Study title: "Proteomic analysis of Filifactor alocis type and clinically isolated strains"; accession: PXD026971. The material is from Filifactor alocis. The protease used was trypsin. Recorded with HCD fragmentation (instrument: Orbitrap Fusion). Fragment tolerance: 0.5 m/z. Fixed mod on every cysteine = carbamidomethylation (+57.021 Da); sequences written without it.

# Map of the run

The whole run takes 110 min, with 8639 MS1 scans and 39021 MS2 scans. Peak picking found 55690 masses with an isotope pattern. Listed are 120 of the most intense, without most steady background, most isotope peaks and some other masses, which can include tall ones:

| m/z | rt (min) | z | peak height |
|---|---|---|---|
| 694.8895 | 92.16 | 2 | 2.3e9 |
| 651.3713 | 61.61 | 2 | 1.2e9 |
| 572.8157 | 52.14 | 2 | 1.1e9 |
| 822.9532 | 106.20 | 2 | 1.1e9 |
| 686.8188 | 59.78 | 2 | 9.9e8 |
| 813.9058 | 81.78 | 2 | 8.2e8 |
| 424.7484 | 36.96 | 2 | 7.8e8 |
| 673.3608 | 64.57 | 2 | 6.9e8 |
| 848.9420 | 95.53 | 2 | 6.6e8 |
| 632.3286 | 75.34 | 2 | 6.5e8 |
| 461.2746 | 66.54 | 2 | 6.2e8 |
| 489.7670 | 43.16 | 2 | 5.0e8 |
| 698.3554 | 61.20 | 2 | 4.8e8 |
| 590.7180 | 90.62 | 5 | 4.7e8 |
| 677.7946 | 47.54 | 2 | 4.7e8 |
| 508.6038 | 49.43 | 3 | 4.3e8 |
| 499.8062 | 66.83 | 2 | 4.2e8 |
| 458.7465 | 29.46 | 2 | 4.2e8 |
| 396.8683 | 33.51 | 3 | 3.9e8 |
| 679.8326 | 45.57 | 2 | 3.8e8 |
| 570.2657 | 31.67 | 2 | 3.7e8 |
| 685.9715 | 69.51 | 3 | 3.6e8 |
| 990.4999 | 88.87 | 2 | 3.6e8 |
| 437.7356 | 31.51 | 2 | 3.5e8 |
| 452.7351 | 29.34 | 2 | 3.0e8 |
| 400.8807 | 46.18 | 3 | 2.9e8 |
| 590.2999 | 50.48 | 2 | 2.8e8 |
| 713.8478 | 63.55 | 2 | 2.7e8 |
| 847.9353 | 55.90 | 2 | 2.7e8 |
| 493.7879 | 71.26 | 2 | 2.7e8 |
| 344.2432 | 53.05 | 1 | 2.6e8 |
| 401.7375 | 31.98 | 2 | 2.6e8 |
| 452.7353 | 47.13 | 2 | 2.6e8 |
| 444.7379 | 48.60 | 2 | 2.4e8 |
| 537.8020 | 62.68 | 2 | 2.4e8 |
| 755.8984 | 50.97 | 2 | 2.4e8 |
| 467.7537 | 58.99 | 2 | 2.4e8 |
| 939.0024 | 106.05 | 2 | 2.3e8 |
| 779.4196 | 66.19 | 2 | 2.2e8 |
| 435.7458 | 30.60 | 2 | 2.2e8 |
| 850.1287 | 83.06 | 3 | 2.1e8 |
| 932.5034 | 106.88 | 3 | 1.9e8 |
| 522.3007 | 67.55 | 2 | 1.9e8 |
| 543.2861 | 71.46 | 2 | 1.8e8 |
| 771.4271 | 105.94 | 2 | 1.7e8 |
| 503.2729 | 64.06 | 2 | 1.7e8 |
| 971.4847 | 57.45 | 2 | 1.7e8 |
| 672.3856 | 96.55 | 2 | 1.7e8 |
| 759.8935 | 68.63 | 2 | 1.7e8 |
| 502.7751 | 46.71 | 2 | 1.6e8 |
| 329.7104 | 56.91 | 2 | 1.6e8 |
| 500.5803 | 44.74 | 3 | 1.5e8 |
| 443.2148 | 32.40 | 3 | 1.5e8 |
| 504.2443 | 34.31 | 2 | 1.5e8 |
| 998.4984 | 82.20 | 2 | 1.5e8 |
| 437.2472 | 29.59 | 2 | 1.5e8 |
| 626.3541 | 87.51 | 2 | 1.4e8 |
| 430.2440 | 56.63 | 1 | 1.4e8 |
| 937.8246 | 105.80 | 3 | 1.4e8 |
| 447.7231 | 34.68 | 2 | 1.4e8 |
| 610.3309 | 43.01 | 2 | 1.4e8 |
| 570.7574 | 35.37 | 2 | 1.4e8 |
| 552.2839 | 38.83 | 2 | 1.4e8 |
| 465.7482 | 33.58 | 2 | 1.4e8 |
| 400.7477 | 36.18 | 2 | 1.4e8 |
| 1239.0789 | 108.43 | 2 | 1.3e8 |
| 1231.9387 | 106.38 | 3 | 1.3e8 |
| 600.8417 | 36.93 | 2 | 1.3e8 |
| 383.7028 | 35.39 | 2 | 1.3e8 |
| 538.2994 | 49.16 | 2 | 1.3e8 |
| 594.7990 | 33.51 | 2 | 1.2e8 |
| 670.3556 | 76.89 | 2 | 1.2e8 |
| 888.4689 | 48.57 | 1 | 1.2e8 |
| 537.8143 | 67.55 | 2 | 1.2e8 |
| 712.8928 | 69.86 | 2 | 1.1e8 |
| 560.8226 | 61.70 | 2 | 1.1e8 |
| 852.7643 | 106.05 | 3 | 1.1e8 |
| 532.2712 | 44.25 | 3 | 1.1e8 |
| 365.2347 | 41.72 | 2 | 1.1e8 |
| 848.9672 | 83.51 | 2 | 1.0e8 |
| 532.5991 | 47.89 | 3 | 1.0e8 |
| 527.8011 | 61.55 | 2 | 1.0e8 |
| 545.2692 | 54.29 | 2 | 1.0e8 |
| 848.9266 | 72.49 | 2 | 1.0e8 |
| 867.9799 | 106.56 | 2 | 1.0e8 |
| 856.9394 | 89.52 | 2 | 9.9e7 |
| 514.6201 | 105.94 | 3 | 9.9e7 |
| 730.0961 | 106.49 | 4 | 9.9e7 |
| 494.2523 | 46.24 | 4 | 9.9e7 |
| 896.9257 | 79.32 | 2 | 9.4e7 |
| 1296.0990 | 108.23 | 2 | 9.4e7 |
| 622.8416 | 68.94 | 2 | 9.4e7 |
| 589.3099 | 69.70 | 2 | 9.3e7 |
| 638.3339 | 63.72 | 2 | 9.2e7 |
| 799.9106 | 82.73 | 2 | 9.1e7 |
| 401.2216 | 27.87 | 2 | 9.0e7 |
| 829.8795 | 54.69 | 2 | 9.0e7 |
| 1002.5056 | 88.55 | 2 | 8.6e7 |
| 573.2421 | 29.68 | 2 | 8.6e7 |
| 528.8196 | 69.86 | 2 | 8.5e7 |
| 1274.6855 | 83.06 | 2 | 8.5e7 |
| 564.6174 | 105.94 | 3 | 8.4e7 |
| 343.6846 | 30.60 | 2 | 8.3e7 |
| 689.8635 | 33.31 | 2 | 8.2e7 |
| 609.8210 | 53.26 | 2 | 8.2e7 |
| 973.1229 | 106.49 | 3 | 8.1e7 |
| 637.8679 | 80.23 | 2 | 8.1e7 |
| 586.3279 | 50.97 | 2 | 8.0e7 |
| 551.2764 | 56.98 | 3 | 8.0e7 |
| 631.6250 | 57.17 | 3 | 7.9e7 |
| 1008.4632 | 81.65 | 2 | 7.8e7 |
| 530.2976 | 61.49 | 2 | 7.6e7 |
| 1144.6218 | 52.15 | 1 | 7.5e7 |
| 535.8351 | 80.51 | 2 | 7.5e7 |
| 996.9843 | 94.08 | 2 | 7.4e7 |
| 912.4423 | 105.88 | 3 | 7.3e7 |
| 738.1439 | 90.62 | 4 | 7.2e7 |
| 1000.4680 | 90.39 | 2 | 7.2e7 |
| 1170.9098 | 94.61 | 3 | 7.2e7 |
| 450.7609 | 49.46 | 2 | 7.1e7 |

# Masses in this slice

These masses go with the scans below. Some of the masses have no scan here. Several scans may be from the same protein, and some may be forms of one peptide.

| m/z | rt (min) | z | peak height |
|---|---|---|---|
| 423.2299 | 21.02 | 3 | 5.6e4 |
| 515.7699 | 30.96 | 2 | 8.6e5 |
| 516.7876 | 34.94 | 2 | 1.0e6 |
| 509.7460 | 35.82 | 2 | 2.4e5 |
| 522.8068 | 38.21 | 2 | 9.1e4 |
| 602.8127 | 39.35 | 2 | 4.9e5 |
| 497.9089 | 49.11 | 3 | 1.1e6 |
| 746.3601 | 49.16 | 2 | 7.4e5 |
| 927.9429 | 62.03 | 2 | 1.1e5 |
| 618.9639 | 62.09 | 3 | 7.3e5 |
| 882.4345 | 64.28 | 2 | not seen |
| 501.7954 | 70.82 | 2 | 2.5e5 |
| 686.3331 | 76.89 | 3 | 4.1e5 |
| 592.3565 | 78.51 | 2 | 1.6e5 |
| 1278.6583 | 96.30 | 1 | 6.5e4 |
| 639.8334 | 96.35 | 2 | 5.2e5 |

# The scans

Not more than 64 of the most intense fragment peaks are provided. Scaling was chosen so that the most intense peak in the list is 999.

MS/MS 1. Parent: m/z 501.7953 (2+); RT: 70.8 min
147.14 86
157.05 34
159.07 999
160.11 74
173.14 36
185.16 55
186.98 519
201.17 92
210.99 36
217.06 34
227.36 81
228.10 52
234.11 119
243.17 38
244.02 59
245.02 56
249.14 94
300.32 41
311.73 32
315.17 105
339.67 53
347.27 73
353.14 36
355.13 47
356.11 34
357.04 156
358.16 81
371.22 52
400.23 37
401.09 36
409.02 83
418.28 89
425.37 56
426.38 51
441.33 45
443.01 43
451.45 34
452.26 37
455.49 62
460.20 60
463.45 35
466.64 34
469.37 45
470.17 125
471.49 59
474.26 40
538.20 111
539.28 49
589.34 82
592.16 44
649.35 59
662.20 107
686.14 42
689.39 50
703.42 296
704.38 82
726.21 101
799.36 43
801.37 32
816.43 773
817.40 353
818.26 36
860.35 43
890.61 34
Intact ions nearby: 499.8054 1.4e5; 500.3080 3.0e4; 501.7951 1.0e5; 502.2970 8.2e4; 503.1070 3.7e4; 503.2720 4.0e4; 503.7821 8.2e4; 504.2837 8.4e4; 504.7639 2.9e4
What each peak is:
- 159.07: a2
- 816.43: y7
- 186.98: b2
- 817.40: y7+i
- 703.42: y6
- 234.11: y2
- 147.14: y1
- 409.02: y7(2+)
- 589.34: y5
- 704.38: y6+i
- 347.27: y3
- 460.20: y4
- 217.06: y2-NH3
Top hit: SVLNELLSK (99%)

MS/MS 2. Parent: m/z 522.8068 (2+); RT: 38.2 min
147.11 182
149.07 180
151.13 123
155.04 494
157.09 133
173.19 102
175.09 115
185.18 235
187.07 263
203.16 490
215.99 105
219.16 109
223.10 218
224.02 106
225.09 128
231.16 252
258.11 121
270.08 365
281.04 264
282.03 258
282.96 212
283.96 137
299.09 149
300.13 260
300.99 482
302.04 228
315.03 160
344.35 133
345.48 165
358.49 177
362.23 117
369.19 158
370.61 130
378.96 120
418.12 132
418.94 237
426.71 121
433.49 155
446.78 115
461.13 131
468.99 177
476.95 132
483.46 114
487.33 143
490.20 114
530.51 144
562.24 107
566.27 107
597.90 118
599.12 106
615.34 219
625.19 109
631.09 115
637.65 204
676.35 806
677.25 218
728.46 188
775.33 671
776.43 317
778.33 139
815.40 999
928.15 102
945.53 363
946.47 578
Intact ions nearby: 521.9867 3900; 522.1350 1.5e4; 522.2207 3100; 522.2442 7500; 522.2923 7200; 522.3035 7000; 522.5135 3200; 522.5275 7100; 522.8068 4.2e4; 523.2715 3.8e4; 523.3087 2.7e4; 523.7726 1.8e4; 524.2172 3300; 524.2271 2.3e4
What each peak is:
- 676.35: y6
- 775.33: y7
- 270.08: b3
- 945.53: y9
- 776.43: y7+i
- 677.25: y6+i
- 147.11: y1
- 369.19: b4
- 157.09: b2
- 461.13: y4
- 258.11: y2-NH3
- 362.23: y3
- 566.27: b6-H2O
Top hit: VGIVSQVSQK (95%)

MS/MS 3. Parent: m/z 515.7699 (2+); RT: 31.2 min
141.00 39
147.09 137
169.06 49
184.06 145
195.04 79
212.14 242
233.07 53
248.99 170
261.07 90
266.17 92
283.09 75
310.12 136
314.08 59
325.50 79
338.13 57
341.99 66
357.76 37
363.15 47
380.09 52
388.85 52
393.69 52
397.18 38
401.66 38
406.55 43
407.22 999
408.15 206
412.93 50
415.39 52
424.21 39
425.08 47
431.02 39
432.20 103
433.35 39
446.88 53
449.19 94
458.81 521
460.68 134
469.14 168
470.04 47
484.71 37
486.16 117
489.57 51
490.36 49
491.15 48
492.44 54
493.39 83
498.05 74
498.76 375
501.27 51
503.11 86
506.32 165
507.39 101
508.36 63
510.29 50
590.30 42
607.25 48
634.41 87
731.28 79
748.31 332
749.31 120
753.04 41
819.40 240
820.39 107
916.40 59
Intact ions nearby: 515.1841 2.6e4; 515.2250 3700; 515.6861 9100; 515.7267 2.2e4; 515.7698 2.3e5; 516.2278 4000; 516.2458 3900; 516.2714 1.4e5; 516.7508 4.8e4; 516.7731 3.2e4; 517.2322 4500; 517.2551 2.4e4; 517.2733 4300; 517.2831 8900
What each peak is:
- 407.22: y3
- 458.81: y8(2+)
- 748.31: y6
- 212.14: b2
- 819.40: y7
- 408.15: y3+i
- 506.32: y4
- 184.06: a2
- 147.09: y1
- 310.12: y2
- 749.31: y6+i
- 820.39: y7+i
- 266.17: b3-NH3
- 634.41: y5
- 195.04: b2-NH3
- 731.28: y6-NH3
- 283.09: b3
- 916.40: y8
- 380.09: b4-NH3
- 607.25: b6-NH3
- 397.18: b4
Top hit: NPANQVPYK (99%)

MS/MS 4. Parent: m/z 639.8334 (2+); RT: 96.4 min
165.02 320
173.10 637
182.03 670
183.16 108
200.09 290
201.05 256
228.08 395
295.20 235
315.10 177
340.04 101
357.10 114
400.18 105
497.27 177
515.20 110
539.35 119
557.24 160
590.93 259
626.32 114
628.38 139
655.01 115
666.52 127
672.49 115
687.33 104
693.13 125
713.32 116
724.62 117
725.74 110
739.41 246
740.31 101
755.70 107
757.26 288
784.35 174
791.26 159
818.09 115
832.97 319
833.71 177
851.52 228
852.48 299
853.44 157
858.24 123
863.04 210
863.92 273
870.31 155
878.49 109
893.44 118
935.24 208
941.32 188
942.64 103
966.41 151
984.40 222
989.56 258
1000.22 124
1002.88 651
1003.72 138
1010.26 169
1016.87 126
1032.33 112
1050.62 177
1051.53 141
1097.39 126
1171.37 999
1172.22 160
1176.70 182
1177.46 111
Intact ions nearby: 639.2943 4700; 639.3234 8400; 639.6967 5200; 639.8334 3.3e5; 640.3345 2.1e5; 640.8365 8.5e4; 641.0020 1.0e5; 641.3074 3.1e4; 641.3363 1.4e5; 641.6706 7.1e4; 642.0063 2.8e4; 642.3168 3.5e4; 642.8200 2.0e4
What each peak is:
- 182.03: y1
- 173.10: a2
- 165.02: y1-NH3
- 852.48: b8-H2O
- 757.26: b7
- 201.05: b2
- 295.20: y2
- 984.40: b9
- 497.27: b5-H2O
- 853.44: b8-H2O+i
- 870.31: b8
- 966.41: b9-H2O
- 628.38: b6
- 1097.39: b10
- 515.20: b5
- 400.18: b4
Top hit: SIAQDLELNIY (99%)

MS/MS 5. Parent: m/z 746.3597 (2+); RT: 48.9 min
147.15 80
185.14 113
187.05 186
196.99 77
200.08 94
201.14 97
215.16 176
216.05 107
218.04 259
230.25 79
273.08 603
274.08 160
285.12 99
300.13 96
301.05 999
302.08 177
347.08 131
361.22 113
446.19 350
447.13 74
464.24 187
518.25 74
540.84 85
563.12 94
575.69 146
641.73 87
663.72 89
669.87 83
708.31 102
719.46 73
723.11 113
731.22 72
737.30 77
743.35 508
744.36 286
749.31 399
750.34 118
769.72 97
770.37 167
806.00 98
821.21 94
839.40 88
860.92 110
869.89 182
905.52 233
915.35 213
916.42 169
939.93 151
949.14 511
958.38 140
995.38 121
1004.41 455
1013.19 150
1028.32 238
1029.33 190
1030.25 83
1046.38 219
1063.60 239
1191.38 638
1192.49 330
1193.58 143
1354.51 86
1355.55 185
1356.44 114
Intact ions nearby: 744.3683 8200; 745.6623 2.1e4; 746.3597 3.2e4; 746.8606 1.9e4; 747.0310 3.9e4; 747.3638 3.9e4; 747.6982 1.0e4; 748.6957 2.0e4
What each peak is:
- 301.05: b2
- 1191.38: y11
- 273.08: a2
- 743.35: y7
- 749.31: b6
- 446.19: y4
- 1192.49: y11+i
- 744.36: y7+i
- 218.04: y2
- 1028.32: y10 or b9-H2O
- 1046.38: b9
- 915.35: y9
- 464.24: b3
- 347.08: y3
- 750.34: b6+i
- 201.14: y2-NH3
- 200.08: y2-H2O
- 1354.51: y12
- 147.15: y1
- 737.30: p-H2O(2+)
- 731.22: b6-H2O
Top hit: HYYLGDPAEVEAK (99%)

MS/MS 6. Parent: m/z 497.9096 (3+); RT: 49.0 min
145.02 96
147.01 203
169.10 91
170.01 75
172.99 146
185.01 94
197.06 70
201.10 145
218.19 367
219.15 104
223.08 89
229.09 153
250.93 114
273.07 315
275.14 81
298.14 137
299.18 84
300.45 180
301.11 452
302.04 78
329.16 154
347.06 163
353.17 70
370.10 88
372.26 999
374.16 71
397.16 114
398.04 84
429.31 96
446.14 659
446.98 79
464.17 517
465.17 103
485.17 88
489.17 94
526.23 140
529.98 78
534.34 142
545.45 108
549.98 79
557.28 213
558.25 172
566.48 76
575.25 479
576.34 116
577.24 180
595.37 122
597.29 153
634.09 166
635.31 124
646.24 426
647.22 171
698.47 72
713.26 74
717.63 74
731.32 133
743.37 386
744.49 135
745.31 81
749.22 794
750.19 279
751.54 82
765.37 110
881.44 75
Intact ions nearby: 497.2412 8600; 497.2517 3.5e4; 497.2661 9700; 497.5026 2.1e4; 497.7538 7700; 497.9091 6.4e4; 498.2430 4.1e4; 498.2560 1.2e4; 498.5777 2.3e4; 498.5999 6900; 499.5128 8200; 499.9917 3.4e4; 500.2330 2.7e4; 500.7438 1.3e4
The same neutral mass as scan 5, in a different charge state and at about the same time. Recurring here: that scan's b2, b3, b6, y1, y2, y3, y4 and y7.
What each peak is:
- 372.26: y7(2+)
- 749.22: b6
- 446.14: y4
- 464.17: b3
- 575.25: y5
- 301.11: b2
- 646.24: y6
- 743.37: y7
- 218.19: y2
- 273.07: a2
- 750.19: b6+i
- 147.01: y1
- 577.24: b4
- 647.22: y6+i
- 347.06: y3
- 329.16: y3-H2O
- 744.49: y7+i
- 576.34: y5+i
- 465.17: b3+i
- 446.98: y4+i
Top hit: HYYLGDPAEVEAK (99%)

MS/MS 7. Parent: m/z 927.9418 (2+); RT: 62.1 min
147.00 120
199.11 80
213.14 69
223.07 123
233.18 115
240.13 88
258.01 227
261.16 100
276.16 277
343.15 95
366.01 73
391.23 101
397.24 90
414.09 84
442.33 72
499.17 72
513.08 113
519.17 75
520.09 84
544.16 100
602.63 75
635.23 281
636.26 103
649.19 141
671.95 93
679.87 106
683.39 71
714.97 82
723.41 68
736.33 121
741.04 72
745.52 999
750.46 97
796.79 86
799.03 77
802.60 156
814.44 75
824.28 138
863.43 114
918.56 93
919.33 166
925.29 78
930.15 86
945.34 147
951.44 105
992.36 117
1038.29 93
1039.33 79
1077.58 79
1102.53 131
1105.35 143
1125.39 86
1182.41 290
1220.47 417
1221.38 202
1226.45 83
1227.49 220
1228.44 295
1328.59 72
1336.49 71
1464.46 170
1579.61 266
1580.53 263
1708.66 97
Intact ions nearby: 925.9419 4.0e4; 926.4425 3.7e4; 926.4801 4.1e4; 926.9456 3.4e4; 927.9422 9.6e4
What each peak is:
- 745.52: y12(2+)
- 1220.47: y10
- 635.23: b5
- 276.16: y2
- 1579.61: b13
- 1580.53: b13+i
- 258.01: y2-H2O
- 1221.38: y10+i
- 1464.46: b12
- 1105.35: b9 or y9-H2O
- 649.19: y5
- 223.07: a2
- 736.33: y12-H2O(2+)
- 147.00: y1
- 992.36: b8
- 863.43: y7
- 679.87: y11-H2O(2+)
- 636.26: b5+i
- 391.23: y3
- 1708.66: b14
- 520.09: y4
- 1077.58: a9
- 366.01: b3
Top hit: SYDIRPPYLTEEDEK (99%)

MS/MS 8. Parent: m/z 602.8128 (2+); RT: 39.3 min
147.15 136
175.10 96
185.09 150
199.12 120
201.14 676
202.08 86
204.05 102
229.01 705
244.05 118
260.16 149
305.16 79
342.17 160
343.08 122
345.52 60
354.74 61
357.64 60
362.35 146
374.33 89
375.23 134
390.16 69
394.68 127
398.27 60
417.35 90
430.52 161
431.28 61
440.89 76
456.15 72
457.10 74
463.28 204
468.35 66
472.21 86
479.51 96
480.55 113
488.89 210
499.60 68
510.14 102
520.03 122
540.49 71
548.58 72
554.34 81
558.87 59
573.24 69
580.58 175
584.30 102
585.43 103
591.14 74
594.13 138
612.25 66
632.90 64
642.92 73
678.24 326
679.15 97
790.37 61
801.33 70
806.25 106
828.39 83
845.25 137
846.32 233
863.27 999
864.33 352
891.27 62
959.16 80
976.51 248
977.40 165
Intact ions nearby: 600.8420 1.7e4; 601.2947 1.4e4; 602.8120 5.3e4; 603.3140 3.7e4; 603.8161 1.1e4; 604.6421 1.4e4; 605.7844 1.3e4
What each peak is:
- 863.27: y9
- 229.01: b2
- 201.14: a2
- 864.33: y9+i
- 678.24: y7
- 976.51: y10
- 846.32: y9-NH3
- 488.89: y10(2+)
- 463.28: y5
- 977.40: y10+i
- 342.17: b3
- 362.35: y4
- 594.13: p-H2O(2+)
- 147.15: y1
- 806.25: y8
- 204.05: y2
- 510.14: b5-NH3
- 679.15: y7+i
- 305.16: y3
- 591.14: y6
- 573.24: y6-H2O
Top hit: DLIGQSQTGTGK (99%)

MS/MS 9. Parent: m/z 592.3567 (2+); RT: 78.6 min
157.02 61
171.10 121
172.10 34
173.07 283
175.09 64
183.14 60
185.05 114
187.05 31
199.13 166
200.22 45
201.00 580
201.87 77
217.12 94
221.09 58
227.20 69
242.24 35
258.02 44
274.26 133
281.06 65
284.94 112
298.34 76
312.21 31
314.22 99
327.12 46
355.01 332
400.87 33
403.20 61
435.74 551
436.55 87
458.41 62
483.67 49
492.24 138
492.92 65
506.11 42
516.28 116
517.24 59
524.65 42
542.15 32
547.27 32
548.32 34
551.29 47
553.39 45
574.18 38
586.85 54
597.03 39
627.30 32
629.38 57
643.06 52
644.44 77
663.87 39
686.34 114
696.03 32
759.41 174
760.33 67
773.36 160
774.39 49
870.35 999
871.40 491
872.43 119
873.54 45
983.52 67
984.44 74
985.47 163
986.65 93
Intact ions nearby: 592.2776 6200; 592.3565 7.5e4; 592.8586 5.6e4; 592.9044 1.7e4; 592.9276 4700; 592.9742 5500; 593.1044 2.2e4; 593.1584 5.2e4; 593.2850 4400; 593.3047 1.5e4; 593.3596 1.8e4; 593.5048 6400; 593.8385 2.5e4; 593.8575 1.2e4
What each peak is:
- 870.35: y8
- 201.00: b2
- 435.74: y8(2+)
- 871.40: y8+i
- 173.07: a2
- 773.36: y7
- 492.24: y9(2+)
- 274.26: y2
- 516.28: y4
- 686.34: y6
- 314.22: b3
- 983.52: y9
- 175.09: y1
- 157.02: y1-H2O
- 403.20: y3
- 183.14: b2-H2O
- 629.38: y5
- 774.39: y7+i
Top hit: SLLPSGIIEVR (99%)

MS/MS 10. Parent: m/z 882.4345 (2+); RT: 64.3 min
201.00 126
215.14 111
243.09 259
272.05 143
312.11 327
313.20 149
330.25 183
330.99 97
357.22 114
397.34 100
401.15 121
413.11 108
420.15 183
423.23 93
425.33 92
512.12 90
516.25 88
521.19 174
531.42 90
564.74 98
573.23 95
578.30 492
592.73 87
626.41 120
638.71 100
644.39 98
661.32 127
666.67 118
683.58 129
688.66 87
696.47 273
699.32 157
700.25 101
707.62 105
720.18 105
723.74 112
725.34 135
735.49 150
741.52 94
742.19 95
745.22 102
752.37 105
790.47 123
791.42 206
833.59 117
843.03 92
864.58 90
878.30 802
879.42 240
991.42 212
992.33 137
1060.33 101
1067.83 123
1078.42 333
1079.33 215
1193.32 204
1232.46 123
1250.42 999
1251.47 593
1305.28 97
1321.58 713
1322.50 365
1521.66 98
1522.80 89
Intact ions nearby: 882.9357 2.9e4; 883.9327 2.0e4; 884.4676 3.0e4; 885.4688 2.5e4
What each peak is:
- 1250.42: y13
- 878.30: y9
- 1321.58: y14
- 1251.47: y13+i
- 578.30: y6
- 1322.50: y14+i
- 1078.42: y11
- 312.11: b3-H2O
- 243.09: b2
- 879.42: y9+i
- 1079.33: y11+i
- 991.42: y10
- 791.42: y8
- 1193.32: y12
- 330.25: b3
- 420.15: y4
- 521.19: y5
- 992.33: y10+i
- 661.32: y14(2+)
- 1232.46: y13-H2O
- 215.14: a2
- 745.22: a8
- 1521.66: y16
- 425.33: b4-H2O
- 1522.80: y16+i
Top hit: IESLAGDSISNVGTGGMR (99%)

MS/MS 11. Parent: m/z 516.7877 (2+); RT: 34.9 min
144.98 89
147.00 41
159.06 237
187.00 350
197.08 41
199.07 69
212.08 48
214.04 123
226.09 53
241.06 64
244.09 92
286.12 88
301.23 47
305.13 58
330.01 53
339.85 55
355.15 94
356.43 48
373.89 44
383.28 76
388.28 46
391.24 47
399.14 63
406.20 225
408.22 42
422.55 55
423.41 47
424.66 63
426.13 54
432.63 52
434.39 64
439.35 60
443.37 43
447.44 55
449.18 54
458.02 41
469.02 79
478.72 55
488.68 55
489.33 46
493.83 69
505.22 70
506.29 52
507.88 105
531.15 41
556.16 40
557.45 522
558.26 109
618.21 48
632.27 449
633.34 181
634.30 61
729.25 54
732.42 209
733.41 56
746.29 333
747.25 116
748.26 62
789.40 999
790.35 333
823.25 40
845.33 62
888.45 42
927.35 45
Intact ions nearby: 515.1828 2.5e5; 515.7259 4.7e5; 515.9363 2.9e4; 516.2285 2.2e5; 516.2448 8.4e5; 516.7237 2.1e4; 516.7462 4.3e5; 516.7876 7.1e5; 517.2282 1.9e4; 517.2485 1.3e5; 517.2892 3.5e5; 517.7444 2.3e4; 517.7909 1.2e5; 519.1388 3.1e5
What each peak is:
- 789.40: y9
- 790.35: y9+i
- 406.20: y4
- 732.42: y8
- 507.88: p-H2O(2+)
- 244.09: b3
- 144.98: b2
- 505.22: y5
- 305.13: y3
- 733.41: y8+i
- 226.09: b3-H2O
- 388.28: y4-H2O
- 888.45: y10
- 147.00: y1
Top hit: SGVGGGIVTASK (99%)

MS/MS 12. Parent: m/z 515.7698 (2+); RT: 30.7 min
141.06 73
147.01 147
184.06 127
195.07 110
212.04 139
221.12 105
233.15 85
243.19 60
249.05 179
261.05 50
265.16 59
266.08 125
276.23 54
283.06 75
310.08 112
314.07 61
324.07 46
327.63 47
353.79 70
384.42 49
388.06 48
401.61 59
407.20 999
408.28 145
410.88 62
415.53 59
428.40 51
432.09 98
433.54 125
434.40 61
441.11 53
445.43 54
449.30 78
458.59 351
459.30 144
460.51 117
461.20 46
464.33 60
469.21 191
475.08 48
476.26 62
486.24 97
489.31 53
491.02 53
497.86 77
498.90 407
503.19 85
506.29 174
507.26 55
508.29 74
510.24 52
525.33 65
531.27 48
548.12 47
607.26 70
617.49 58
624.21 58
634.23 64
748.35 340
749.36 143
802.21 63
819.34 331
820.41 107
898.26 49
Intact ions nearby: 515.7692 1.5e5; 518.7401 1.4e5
The same precursor as scan 3 and at about the same time. The peaks in common include that scan's y1, y2, y3, y4, y5, y6, y7 and y8(2+).
What each peak is:
- 407.20: y3
- 458.59: y8(2+)
- 748.35: y6
- 819.34: y7
- 506.29: y4
- 147.01: y1
- 408.28: y3+i
- 749.36: y6+i
- 212.04: b2
- 184.06: a2
- 266.08: b3-NH3
- 310.08: y2
- 195.07: b2-NH3
- 820.41: y7+i
- 283.06: b3
- 607.26: b6-NH3
- 525.33: b5
- 634.23: y5
- 265.16: b3-H2O
- 624.21: b6
- 489.31: y4-NH3
Top hit: NPANQVPYK (99%)

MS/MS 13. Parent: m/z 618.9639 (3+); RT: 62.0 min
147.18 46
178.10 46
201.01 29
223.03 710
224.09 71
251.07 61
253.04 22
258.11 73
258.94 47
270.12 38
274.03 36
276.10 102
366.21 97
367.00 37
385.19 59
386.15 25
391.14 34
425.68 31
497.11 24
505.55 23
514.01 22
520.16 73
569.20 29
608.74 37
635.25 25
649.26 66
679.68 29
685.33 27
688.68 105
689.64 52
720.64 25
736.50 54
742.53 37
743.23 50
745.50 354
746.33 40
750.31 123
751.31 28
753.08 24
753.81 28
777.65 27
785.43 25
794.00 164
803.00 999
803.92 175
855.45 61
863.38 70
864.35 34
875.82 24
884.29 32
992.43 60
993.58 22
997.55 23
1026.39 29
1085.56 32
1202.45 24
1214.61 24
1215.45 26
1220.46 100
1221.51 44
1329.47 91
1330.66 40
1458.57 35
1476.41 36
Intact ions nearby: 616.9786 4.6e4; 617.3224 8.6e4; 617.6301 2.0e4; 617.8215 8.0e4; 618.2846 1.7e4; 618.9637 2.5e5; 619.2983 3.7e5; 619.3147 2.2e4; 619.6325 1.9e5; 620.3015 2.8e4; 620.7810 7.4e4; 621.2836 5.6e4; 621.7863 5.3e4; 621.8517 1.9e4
The same neutral mass as scan 7, in a different charge state and at about the same time. The peaks in common include that scan's y1, y2, y3, y4, y5, y7, y10 and y12(2+).
What each peak is:
- 803.00: y13(2+)
- 223.03: a2
- 745.50: y12(2+)
- 794.00: y13-H2O(2+)
- 750.31: y6
- 688.68: y11(2+)
- 276.10: y2
- 1220.46: y10
- 366.21: b3
- 258.11: y2-H2O
- 520.16: y4
- 863.38: y7
- 649.26: y5
- 251.07: b2
- 992.43: b8
- 147.18: y1
- 1221.51: y10+i
- 391.14: y3
- 864.35: y7+i
- 1026.39: y8
- 751.31: y6+i
- 635.25: b5
- 993.58: b8+i
Top hit: SYDIRPPYLTEEDEK (99%)

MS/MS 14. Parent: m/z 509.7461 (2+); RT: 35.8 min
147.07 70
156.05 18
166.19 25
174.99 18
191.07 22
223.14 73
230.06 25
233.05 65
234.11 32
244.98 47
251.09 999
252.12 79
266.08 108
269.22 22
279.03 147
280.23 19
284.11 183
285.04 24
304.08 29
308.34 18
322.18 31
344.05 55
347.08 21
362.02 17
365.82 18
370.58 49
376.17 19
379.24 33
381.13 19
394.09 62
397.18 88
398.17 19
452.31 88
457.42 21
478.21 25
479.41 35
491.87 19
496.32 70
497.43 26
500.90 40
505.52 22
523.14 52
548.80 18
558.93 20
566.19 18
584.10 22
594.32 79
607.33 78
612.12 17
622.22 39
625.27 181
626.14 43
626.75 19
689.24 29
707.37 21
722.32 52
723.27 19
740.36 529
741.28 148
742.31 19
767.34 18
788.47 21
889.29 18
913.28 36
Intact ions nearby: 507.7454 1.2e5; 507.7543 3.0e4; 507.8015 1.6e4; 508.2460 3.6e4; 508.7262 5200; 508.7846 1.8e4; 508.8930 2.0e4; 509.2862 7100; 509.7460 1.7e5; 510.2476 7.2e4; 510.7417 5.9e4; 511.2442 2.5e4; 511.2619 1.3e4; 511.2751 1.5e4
What each peak is:
- 251.09: a2
- 740.36: y6
- 284.11: y2
- 625.27: y5
- 741.28: y6+i
- 279.03: b2
- 266.08: y2-H2O
- 452.31: y7(2+)
- 397.18: y3
- 607.33: y5-H2O
- 496.32: y4
- 147.07: y1
- 394.09: b3
- 722.32: y6-H2O
- 523.14: b4
- 626.14: y5+i
- 622.22: b5
- 379.24: y3-H2O
- 497.43: y4+i
- 398.17: y3+i
Top hit: DYDEVIHK (99%)

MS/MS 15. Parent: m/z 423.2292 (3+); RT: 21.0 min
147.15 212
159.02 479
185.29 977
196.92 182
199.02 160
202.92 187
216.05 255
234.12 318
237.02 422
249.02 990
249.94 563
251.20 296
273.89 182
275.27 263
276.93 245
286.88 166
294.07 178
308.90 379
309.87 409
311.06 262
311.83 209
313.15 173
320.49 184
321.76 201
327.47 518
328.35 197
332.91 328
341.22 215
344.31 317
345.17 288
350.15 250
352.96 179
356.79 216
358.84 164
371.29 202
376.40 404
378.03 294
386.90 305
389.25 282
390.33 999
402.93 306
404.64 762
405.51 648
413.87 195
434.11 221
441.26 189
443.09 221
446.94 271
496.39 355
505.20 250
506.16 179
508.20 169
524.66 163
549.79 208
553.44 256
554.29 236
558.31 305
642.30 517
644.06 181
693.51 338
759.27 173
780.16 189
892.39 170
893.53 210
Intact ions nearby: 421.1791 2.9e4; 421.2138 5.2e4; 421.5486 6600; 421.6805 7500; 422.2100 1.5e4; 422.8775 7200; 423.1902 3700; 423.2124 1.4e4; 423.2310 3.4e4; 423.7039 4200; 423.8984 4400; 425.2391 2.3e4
What each peak is:
- 390.33: y7(2+)
- 249.02: a2
- 642.30: y6
- 376.40: b3
- 496.39: y9(2+)
- 234.12: y2
- 446.94: y8(2+)
- 216.05: y2-H2O
- 505.20: y5
- 434.11: y4
- 147.15: y1
- 321.76: y6(2+)
- 892.39: y8
Top hit: YIVIHHAEASK (80%)

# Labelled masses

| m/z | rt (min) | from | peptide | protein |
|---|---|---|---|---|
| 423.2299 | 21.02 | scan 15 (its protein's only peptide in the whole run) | YIVIHHAEASK (uncertain) | N-acetylmuramoyl-L-alanine amidase (E8RKD2), if the peptide is right (rests on one peptide) |
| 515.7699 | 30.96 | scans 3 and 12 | NPANQVPYK | gpmA |
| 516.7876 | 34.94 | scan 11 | SGVGGGIVTASK | glsA |
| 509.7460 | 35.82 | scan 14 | DYDEVIHK | proB |
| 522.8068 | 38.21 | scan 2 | VGIVSQVSQK | UPF0237 protein HMPREF0389_00398 (D6GS42) |
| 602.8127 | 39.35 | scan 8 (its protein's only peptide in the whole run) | DLIGQSQTGTGK | ATP-dependent RNA helicase CshA (D6GR92) (rests on one peptide) |
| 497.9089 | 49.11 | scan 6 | HYYLGDPAEVEAK | gpmA |
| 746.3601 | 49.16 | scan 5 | HYYLGDPAEVEAK | gpmA |
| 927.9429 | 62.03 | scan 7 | SYDIRPPYLTEEDEK | gpmA |
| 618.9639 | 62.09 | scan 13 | SYDIRPPYLTEEDEK | gpmA |
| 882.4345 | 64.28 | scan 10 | IESLAGDSISNVGTGGMR | proB |
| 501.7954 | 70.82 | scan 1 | SVLNELLSK | proB |
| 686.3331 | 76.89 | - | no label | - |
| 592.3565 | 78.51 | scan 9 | SLLPSGIIEVR | proB |
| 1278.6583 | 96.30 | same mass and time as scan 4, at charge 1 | SIAQDLELNIY | glsA |
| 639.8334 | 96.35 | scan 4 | SIAQDLELNIY | glsA |

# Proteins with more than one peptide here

- Scans 1, 9, 10 and 14: 4 peptides of Glutamate 5-kinase (proB, D6GSA4). These scans cover residues 120-128, 199-216, 295-305 and 354-361 of its 372 residues.
- Scans 3, 5, 6, 7, 12 and 13: 3 peptides of 2,3-bisphosphoglycerate-dependent phosphoglycerate mutase (gpmA, D6GTZ2). These scans cover residues 117-140 and 226-238 of its 250 residues.
- Scans 4 and 11: 2 peptides of Glutaminase (glsA, D6GQT8). These scans cover residues 260-271 and 298-308 of its 308 residues.